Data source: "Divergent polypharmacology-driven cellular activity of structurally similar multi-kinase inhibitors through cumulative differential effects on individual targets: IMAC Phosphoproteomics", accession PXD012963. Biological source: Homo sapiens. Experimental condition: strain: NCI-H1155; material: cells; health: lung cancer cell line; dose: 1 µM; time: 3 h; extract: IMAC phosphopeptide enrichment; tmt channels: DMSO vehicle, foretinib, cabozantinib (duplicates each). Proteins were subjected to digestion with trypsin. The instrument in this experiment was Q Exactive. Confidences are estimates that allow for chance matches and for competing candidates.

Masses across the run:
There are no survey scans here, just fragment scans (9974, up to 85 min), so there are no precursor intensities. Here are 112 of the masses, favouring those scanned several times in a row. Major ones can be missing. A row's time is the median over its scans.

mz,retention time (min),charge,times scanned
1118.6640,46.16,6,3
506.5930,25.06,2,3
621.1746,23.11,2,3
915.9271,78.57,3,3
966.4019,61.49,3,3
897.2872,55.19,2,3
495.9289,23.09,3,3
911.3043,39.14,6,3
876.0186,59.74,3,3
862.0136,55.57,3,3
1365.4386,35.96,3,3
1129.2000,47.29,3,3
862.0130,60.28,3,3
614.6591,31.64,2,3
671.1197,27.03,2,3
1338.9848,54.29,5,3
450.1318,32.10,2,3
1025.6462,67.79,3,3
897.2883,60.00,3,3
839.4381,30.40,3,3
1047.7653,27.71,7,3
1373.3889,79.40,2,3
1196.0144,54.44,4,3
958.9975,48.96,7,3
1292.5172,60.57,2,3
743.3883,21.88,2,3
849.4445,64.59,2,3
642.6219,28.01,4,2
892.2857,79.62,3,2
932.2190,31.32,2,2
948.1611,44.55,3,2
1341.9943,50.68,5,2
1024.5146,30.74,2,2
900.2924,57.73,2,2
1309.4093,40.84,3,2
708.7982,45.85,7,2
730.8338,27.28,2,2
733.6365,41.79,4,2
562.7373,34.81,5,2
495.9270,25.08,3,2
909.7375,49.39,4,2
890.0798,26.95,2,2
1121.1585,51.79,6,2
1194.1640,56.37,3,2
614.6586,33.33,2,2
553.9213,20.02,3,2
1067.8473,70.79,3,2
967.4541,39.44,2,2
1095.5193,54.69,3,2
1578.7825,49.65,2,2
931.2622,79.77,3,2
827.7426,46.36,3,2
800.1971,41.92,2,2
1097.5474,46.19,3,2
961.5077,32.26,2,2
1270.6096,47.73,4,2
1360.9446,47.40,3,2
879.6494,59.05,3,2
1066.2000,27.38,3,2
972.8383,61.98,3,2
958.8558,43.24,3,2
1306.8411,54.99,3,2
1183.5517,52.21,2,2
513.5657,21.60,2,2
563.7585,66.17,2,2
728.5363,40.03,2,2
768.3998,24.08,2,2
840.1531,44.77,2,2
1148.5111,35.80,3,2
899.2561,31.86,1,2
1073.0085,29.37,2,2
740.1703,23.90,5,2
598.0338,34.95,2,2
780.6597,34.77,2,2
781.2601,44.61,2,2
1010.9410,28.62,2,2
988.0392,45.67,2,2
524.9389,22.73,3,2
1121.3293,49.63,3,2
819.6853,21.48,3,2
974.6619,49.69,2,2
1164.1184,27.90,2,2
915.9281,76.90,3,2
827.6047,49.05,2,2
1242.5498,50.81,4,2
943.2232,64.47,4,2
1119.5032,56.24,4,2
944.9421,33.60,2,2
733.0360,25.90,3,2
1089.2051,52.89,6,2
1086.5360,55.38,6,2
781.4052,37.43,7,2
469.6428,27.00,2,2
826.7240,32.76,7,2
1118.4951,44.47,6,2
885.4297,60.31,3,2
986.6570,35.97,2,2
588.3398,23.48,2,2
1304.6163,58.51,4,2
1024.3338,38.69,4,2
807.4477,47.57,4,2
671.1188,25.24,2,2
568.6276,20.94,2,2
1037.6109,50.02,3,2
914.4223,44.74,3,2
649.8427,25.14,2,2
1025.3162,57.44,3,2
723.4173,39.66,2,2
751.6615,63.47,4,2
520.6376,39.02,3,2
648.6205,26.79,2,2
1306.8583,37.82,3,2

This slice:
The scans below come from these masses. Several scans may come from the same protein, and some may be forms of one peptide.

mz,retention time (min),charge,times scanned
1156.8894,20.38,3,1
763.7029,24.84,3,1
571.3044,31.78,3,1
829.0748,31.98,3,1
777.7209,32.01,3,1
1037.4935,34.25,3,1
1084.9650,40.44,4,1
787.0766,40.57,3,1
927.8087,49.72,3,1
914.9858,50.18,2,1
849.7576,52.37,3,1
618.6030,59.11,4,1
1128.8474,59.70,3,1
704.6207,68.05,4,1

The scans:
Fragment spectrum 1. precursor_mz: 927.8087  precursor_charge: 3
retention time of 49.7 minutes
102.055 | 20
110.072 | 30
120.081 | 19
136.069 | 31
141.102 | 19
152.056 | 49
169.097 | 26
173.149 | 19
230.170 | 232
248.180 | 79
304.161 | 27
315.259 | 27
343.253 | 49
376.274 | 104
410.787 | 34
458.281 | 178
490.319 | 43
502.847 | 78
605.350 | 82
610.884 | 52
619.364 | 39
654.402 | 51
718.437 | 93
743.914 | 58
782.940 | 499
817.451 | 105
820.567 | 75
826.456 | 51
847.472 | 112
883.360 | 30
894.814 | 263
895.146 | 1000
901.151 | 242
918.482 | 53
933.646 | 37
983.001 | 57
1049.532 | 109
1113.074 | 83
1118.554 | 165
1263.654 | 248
Fragment assignments:
376.274,y1
820.567,y3
410.787,y3^2
933.646,y4
502.847,y5^2
610.884,y7^2
654.402,y8^2
343.253,b1
458.281,b2
605.350,b3
718.437,b4
847.472,b5
1049.532,b7
1118.554,b8-H3PO4
315.259,a1
895.146,precursor-H3PO4^3
102.055,imm(E)
120.081,imm(F)
230.170,whole tag
Ranking:
  [+229.1629]-LDFIESDS[+79.9663]PC[+58.0055]SSEALSK[+229.1629]K[+229.1629], 0.85
From: Eukaryotic translation initiation factor 4 gamma 3 (EIF4G3, O43432)

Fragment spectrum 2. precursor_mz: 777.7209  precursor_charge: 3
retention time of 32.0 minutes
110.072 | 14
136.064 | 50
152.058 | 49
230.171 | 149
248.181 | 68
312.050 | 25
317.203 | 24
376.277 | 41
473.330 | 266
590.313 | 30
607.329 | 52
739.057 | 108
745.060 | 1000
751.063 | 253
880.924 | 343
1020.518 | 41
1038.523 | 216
Fragment assignments:
376.277,y1
473.330,y2
317.203,b1
590.313,b3
1020.518,b7
607.329,y10-H3PO4^2
880.924,b15-H3PO4^2
745.060,precursor-H3PO4^3
230.171,whole tag
Ranking:
  [+229.1629]-SSWLSTEGGRDSAQS[+79.9663]PK[+229.1629], 0.75
  [+229.1629]-SSWLSTEGGRDS[+79.9663]AQSPK[+229.1629], 0.10
These differ only in where the modification sits.
From: Rab11 family-interacting protein 5 (RAB11FIP5, Q9BXF6)

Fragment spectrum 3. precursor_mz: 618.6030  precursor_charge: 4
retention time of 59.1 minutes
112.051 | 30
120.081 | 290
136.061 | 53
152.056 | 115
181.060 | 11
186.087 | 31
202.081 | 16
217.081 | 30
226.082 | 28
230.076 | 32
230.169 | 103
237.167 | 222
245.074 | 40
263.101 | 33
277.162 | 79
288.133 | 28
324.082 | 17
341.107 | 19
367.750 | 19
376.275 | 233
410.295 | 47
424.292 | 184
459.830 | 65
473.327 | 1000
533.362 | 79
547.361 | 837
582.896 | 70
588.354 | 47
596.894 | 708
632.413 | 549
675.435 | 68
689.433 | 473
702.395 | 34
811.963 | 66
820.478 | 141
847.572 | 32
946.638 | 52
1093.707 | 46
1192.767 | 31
Fragment assignments:
376.275,y1
473.327,y2
237.167,y2^2
588.354,y3
702.395,y4
367.750,b2^2
847.572,b3
424.292,b3^2
946.638,b4
1093.707,b5
547.361,b5^2
596.894,b6^2
632.413,b7^2
689.433,b8^2
820.478,b10^2
811.963,b10-NH3^2
186.087,internal AN
202.081,internal ND-CO
217.081,internal DE-CO
230.076,internal ND
245.074,internal DE
263.101,internal FD
120.081,imm(F)
230.169,whole tag
Ranking:
  [+229.1629]-K[+229.1629]FLVFVANFDENDPK[+229.1629] isolated at M+1, 0.98
From: Rab GDP dissociation inhibitor alpha (GDI1, P31150)

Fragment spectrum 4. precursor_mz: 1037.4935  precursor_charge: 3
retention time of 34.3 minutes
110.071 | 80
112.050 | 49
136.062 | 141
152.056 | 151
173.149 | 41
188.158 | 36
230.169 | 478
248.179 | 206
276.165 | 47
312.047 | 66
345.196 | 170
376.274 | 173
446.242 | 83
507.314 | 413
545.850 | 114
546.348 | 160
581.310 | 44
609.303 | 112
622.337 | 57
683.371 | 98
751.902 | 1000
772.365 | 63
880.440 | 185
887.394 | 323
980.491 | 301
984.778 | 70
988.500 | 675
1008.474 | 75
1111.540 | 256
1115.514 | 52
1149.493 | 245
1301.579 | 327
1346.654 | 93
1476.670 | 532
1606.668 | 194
Fragment assignments:
376.274,y1
507.314,y2
622.337,y3
1008.474,y6
683.371,y7^2
751.902,y8^2
980.491,y13^2
1111.540,y15^2
345.196,b1
446.242,b2
609.303,b3
772.365,b4
887.394,b5
1149.493,b7
1606.668,b12
1301.579,b18^2
581.310,a3
110.071,imm(H)
230.169,whole tag
Ranking:
  [+229.1629]-DTYYDFDAEAADHK[+229.1629]QEEDMK[+229.1629] isolated at M+2, 0.99
From: Transcription elongation factor SPT6 (SUPT6H, Q7KZ85)

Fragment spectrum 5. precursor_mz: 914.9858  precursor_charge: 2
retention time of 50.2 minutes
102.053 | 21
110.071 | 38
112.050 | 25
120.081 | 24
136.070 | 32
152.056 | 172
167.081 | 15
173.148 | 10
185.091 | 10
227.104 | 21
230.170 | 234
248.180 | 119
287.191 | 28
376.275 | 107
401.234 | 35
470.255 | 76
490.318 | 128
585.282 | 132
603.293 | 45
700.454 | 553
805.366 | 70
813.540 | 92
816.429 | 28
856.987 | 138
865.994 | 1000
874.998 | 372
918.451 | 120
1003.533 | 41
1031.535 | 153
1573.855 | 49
Fragment assignments:
376.275,y1
490.318,y2
700.454,y4
813.540,y5
287.191,b1
401.234,b2
470.255,b3-H3PO4
585.282,b4-H3PO4
805.366,b6-H3PO4
918.451,b7-H3PO4
1031.535,b8-H3PO4
865.994,precursor-H3PO4^2
230.170,whole tag
Ranking:
  [+229.1629]-GNS[+79.9663]DGYIIPINK[+229.1629], 0.99
From: Adhesion G protein-coupled receptor L2 (ADGRL2, O95490)

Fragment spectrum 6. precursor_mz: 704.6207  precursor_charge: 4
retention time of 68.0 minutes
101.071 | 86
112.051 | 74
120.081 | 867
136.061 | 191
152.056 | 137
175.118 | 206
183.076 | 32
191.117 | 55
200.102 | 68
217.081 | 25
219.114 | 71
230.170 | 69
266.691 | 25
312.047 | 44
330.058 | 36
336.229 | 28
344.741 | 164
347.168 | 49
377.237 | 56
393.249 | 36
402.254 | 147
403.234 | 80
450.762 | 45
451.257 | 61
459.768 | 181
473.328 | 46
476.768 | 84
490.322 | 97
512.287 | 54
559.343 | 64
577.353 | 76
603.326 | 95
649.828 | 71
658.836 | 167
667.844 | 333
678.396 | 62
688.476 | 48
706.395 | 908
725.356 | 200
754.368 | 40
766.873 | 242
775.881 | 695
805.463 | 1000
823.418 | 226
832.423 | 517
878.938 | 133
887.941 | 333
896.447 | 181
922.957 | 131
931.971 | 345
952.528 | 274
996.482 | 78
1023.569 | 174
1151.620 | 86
Fragment assignments:
175.118,y1
688.476,y3
344.741,y3^2
402.254,y4^2
459.768,y5^2
603.326,y8^2
667.844,y9^2
725.356,y10^2
775.881,y11^2
832.423,y12^2
896.447,y13^2
931.971,y14^2
377.237,b1
490.322,b2
577.353,b3
706.395,b4
805.463,b5
952.528,b6
1023.569,b7
1151.620,b8
336.229,y3-NH3^2
393.249,y4-H2O^2
450.762,y5-H2O^2
451.257,y5-NH3^2
658.836,y9-H2O^2
766.873,y11-H2O^2
823.418,y12-H2O^2
887.941,y13-NH3^2
922.957,y14-H2O^2
559.343,b3-H2O
678.396,a4
191.117,internal FA-CO
200.102,internal AQ
217.081,internal SE
219.114,internal FA
347.168,internal FAQ
101.071,imm(Q)
120.081,imm(F)
230.170,whole tag
Ranking:
  [+229.1629]-FLSEVFAQLTDEATDDDK[+229.1629]RR isolated at M+1, 0.99
From: Serine/threonine-protein phosphatase 4 regulatory subunit 3B (PPP4R3B, Q5MIZ7)

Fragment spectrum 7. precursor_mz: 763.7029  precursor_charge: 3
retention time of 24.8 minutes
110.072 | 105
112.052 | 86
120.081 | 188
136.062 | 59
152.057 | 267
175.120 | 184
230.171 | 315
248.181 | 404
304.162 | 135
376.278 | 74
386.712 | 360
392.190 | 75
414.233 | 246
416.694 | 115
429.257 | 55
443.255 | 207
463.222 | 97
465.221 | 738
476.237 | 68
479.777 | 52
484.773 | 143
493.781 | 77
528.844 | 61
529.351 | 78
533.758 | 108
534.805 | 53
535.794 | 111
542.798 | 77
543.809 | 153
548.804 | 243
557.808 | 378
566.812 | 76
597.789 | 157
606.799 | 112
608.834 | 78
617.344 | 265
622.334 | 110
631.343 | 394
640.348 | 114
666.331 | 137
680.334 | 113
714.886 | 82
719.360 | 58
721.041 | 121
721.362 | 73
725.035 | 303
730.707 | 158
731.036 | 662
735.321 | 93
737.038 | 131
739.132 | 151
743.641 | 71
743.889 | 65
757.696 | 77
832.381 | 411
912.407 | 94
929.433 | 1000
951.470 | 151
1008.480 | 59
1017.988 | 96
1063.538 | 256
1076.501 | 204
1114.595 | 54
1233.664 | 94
Fragment assignments:
175.120,y1
304.162,y2
735.321,y6
832.381,y7
416.694,y7^2
929.433,y8
465.221,y8^2
1076.501,y9
606.799,b8^2
680.334,b9^2
912.407,y8-NH3
386.712,b5-H3PO4^2
443.255,b6-H3PO4^2
493.781,b7-H3PO4^2
533.758,b7-H2O^2
557.808,b8-H3PO4^2
597.789,b8-H2O^2
631.343,b9-H3PO4^2
730.707,precursor-H3PO4^3
757.696,precursor-NH3^3
120.081,imm(F)
230.171,whole tag
731.036,precursor-H3PO4^3 isotope
Ranking:
  [+229.1629]-ERTSS[+79.9663]LTQFPPSQSEER isolated at M+1, 0.60
  [+229.1629]-ERTS[+79.9663]SLTQFPPSQSEER isolated at M+1, 0.30
  [+229.1629]-ERT[+79.9663]SSLTQFPPSQSEER isolated at M+1, 0.05
These differ only in where the modification sits.
From: Ran-binding protein 3 (RANBP3, Q9H6Z4)

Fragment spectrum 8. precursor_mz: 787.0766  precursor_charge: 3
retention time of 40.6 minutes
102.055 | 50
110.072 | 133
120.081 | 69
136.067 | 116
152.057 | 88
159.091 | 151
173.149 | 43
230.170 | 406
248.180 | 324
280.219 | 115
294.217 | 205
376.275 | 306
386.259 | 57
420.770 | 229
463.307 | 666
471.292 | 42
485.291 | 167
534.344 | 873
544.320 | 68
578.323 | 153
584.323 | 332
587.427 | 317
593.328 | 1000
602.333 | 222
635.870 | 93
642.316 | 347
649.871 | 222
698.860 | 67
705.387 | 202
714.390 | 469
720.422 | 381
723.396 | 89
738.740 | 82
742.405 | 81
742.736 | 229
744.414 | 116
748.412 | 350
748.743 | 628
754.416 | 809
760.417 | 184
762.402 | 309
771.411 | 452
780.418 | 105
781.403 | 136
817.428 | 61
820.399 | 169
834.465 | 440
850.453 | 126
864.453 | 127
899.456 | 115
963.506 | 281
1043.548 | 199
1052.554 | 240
Fragment assignments:
376.275,y1
463.307,y2
534.344,y3
720.422,y4
834.465,y5
963.506,y6
587.427,b1
294.217,b1^2
386.259,b3^2
642.316,b7^2
698.860,b8^2
820.399,b10^2
420.770,b4-H3PO4^2
485.291,b5-H3PO4^2
593.328,b7-H3PO4^2
649.871,b8-H3PO4^2
714.390,b9-H3PO4^2
771.411,b10-H3PO4^2
864.453,b11-H3PO4^2
754.416,precursor-H3PO4^3
781.403,precursor-NH3^3
102.055,imm(E)
159.091,imm(W)
230.170,whole tag
Ranking:
  [+229.1629]-K[+229.1629]PSS[+79.9663]ETDIENWASK[+229.1629], 0.90
  [+229.1629]-K[+229.1629]PS[+79.9663]SETDIENWASK[+229.1629], 0.05
These differ only in where the modification sits.
From: Rho GTPase-activating protein 39 (ARHGAP39, Q9C0H5)

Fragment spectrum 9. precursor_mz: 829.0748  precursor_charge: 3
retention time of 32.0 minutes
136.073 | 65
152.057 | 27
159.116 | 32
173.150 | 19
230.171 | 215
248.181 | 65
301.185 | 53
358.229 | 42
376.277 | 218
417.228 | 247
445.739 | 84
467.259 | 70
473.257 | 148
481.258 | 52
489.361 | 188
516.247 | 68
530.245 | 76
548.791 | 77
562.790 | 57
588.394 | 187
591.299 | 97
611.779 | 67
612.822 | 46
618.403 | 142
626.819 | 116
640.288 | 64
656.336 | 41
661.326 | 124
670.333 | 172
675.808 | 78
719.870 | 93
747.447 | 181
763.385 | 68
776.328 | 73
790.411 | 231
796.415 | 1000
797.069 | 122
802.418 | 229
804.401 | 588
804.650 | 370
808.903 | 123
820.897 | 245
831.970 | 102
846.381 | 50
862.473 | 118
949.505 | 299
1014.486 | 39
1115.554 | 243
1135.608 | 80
Fragment assignments:
376.277,y1
489.361,y2
618.403,y3
747.447,y4
862.473,y5
949.505,y6
1135.608,y8
301.185,b3^2
530.245,b7^2
611.779,b8^2
640.288,b9^2
675.808,b10^2
417.228,b5-H3PO4^2
445.739,b6-H3PO4^2
481.258,b7-H3PO4^2
562.790,b8-H3PO4^2
591.299,b9-H3PO4^2
626.819,b10-H3PO4^2
670.333,b11-H3PO4^2
719.870,b12-H3PO4^2
763.385,b13-H3PO4^2
820.897,b14-H3PO4^2
796.415,precursor-H3PO4^3
230.171,whole tag
Ranking:
  [+229.1629]-SQRYS[+79.9663]GAYGASVSDEELK[+229.1629], 0.90
  [+229.1629]-S[+79.9663]QRYSGAYGASVSDEELK[+229.1629], 0.05
These differ only in where the modification sits.
From: MICOS complex subunit MIC19 (CHCHD3, Q9NX63)

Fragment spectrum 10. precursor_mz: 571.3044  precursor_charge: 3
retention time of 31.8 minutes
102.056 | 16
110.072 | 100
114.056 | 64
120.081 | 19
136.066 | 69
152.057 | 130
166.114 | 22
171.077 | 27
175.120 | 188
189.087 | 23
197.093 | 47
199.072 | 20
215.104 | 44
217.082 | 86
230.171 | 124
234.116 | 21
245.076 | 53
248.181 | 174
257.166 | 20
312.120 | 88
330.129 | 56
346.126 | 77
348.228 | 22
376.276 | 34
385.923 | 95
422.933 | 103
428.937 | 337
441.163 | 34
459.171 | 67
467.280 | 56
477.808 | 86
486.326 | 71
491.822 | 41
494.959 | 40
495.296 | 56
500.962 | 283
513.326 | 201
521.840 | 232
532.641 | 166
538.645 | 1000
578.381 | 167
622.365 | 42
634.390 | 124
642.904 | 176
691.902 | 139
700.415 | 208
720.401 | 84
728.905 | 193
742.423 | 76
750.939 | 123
Fragment assignments:
175.120,y1
166.114,y2^2
691.902,y9^2
114.056,b1
215.104,b2
330.129,b3
459.171,b4
513.326,y4-H3PO4
257.166,y4-H3PO4^2
486.326,y6-H3PO4^2
521.840,y7-H3PO4^2
578.381,y8-H3PO4^2
642.904,y9-H3PO4^2
700.415,y10-H3PO4^2
750.939,y11-H3PO4^2
197.093,b2-H2O
312.120,b3-H2O
441.163,b4-H2O
720.401,b11-H3PO4^2
538.645,precursor-H3PO4^3
189.087,internal TD-CO
199.072,internal TD-H2O
217.082,internal TD
245.076,internal DE
346.126,internal TDE
102.056,imm(E)
230.171,whole tag
Ranking:
  [+42.0106]-ATDELATK[+229.1629]LS[+79.9663]RR, 0.80
  [+42.0106]-ATDELAT[+79.9663]K[+229.1629]LSRR, 0.15
These differ only in where the modification sits.
From: EF-hand domain-containing protein D2 (EFHD2, Q96C19)

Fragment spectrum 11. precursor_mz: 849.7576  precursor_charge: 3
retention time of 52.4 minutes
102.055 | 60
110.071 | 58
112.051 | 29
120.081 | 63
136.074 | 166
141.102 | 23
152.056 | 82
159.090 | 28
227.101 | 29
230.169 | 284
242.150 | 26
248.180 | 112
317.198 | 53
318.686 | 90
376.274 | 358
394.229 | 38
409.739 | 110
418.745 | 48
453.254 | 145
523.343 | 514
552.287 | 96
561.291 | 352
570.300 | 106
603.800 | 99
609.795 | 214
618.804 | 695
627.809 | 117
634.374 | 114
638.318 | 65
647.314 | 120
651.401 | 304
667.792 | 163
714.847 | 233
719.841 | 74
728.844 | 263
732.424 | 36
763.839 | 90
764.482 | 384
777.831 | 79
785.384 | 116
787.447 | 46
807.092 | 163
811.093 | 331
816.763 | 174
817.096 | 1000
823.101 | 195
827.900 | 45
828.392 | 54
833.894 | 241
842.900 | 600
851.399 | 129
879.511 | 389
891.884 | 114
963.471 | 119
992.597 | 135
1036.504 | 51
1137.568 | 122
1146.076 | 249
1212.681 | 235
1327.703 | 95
Fragment assignments:
376.274,y1
523.343,y2
651.401,y3
764.482,y4
879.511,y5
992.597,y6
1212.681,y8
1327.703,y9
318.686,b3^2
667.792,b9^2
777.831,b11^2
891.884,b13^2
634.374,y3-NH3
732.424,b4-NH3
409.739,b5-H3PO4^2
453.254,b6-H3PO4^2
561.291,b8-H3PO4^2
618.804,b9-H3PO4^2
647.314,b10-H3PO4^2
728.844,b11-H3PO4^2
785.384,b12-H3PO4^2
842.900,b13-H3PO4^2
963.471,b15-H3PO4^2
816.763,precursor-H3PO4^3
242.150,internal LQ
120.081,imm(F)
136.074,imm(Y)
230.169,whole tag
817.096,precursor-H3PO4^3 isotope
Ranking:
  [+229.1629]-YSRLS[+79.9663]STDDGYIDLQFK[+229.1629] isolated at M+1, 0.50
  [+229.1629]-YSRLSS[+79.9663]TDDGYIDLQFK[+229.1629] isolated at M+1, 0.50
These differ only in where the modification sits.
From: Transmembrane protein 230 (TMEM230, Q96A57)

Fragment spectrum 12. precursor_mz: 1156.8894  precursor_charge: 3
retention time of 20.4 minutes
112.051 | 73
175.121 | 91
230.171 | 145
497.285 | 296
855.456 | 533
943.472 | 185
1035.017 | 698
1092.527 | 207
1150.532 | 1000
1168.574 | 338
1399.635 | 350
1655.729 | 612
Fragment assignments:
175.121,y1
497.285,y4
1168.574,y10
1035.017,y16^2
1092.527,y17^2
855.456,b5
1399.635,b10
943.472,b12^2
230.171,whole tag
Ranking:
  [+229.1629]-QPREDGNEEDK[+229.1629]ENQGDETQGQQPPQR isolated at M+1, 0.90
From: Y-box-binding protein 1 (YBX1, P67809)

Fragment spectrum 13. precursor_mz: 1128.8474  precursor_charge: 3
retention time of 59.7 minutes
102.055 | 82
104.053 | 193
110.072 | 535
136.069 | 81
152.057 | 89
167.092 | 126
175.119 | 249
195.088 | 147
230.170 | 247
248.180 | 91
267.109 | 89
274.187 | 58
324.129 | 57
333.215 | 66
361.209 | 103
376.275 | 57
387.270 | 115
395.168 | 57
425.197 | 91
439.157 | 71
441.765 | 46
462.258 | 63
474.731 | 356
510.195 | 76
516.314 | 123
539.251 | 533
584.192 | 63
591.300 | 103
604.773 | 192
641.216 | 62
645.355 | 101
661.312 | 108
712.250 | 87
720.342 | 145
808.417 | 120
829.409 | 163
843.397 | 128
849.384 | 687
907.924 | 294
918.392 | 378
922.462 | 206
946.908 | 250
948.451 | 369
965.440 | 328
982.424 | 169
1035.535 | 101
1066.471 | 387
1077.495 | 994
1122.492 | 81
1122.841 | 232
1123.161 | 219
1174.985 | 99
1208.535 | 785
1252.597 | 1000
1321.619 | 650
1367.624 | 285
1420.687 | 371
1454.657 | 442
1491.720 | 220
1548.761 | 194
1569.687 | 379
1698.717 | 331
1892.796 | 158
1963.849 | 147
Fragment assignments:
175.119,y1
274.187,y2
387.270,y3
516.314,y4
645.355,y5
808.417,y6
922.462,y7
1367.624,y11
1454.657,y12
1569.687,y13
1698.717,y14
918.392,y15^2
1892.796,y16
946.908,y16^2
1963.849,y17
982.424,y17^2
361.209,b1
462.258,b2
591.300,b3
720.342,b4
849.384,b5
948.451,b6
1077.495,b7
1208.535,b8
1321.619,b9
1420.687,b10
1491.720,b11
843.397,b13^2
907.924,b14^2
965.440,b15^2
1174.985,b19^2
333.215,a1
1122.841,precursor-NH3^3
167.092,internal GH-CO
195.088,internal GH
267.109,internal HE
324.129,internal GHE
395.168,internal AGHE
439.157,internal GHED
102.055,imm(E)
104.053,imm(M)
110.072,imm(H)
230.170,whole tag
Ranking:
  [+229.1629]-MTEEEVEMLVAGHEDSNGC[+58.0055]INYEELVR isolated at M+1, 0.90
From: Isoform Smooth muscle of Myosin light polypeptide 6 (MYL6, P60660-2)

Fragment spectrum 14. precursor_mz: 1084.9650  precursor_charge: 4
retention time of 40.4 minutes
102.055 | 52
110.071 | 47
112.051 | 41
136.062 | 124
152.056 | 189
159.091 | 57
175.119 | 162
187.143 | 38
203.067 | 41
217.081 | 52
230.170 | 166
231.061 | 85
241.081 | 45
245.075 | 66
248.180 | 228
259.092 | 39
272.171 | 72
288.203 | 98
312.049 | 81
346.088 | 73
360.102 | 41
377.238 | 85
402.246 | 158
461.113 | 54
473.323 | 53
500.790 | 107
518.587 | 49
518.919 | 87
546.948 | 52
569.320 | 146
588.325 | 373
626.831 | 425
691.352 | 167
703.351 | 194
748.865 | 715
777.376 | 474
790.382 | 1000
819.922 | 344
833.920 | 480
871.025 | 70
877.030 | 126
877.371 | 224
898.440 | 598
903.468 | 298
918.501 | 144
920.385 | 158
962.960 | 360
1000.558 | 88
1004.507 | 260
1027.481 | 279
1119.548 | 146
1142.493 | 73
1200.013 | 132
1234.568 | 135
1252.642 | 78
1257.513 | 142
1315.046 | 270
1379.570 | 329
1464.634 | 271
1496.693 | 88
Fragment assignments:
175.119,y1
288.203,y2
402.246,y3
588.325,y4
703.351,y5
790.382,y6
903.468,y7
1004.507,y8
1119.548,y9
1234.568,y10
1464.634,y12
500.790,b7^2
569.320,b8^2
1252.642,b9
626.831,b9^2
691.352,b10^2
748.865,b11^2
777.376,b12^2
518.587,b12^3
833.920,b13^2
898.440,b14^2
962.960,b15^2
1027.481,b16^2
1200.013,b19^2
1315.046,b21^2
877.030,b21^3
1379.570,b22^2
203.067,internal SD
217.081,internal DT
231.061,internal DD
241.081,internal EE-H2O
245.075,internal DE
259.092,internal EE
346.088,internal DDD
360.102,internal DED
461.113,internal DDDD
102.055,imm(E)
110.071,imm(H)
159.091,imm(W)
230.170,whole tag
518.919,b12^3 isotope
877.371,b21^3 isotope
Ranking:
  [+229.1629]-SRTVAQQHDEDGIEEEDDDDDEIDDDDTISDWNLR isolated at M+2, 0.99
From: Transportin-1 (TNPO1, Q92973)

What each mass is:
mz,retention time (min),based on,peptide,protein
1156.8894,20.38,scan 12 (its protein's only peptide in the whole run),[+229.1629]-QPREDGNEEDK[+229.1629]ENQGDETQGQQPPQR isolated at M+1,YBX1 (rests on one peptide)
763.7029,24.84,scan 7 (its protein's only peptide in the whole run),[+229.1629]-ERTSS[+79.9663]LTQFPPSQSEER isolated at M+1 (site uncertain),RANBP3 (rests on one peptide)
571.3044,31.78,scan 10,[+42.0106]-ATDELATK[+229.1629]LS[+79.9663]RR (site uncertain),EFHD2
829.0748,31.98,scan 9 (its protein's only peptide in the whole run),[+229.1629]-SQRYS[+79.9663]GAYGASVSDEELK[+229.1629] (site uncertain),CHCHD3 (rests on one peptide)
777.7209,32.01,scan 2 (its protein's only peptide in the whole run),[+229.1629]-SSWLSTEGGRDSAQS[+79.9663]PK[+229.1629] (site uncertain),RAB11FIP5 (rests on one peptide)
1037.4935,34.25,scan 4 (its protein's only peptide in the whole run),[+229.1629]-DTYYDFDAEAADHK[+229.1629]QEEDMK[+229.1629] isolated at M+2,SUPT6H (rests on one peptide)
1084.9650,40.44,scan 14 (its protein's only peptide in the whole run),[+229.1629]-SRTVAQQHDEDGIEEEDDDDDEIDDDDTISDWNLR isolated at M+2,TNPO1 (rests on one peptide)
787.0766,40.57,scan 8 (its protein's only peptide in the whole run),[+229.1629]-K[+229.1629]PSS[+79.9663]ETDIENWASK[+229.1629] (site uncertain),ARHGAP39 (rests on one peptide)
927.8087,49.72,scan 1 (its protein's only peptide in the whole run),[+229.1629]-LDFIESDS[+79.9663]PC[+58.0055]SSEALSK[+229.1629]K[+229.1629],EIF4G3 (rests on one peptide)
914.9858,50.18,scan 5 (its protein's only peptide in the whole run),[+229.1629]-GNS[+79.9663]DGYIIPINK[+229.1629],ADGRL2 (rests on one peptide)
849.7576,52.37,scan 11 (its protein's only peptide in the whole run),[+229.1629]-YSRLS[+79.9663]STDDGYIDLQFK[+229.1629] isolated at M+1 (site uncertain),TMEM230 (rests on one peptide)
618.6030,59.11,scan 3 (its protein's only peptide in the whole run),[+229.1629]-K[+229.1629]FLVFVANFDENDPK[+229.1629] isolated at M+1,GDI1 (rests on one peptide)
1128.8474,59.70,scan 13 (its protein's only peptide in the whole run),[+229.1629]-MTEEEVEMLVAGHEDSNGC[+58.0055]INYEELVR isolated at M+1,MYL6 (rests on one peptide)
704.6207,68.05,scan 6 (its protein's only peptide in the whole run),[+229.1629]-FLSEVFAQLTDEATDDDK[+229.1629]RR isolated at M+1,PPP4R3B (rests on one peptide)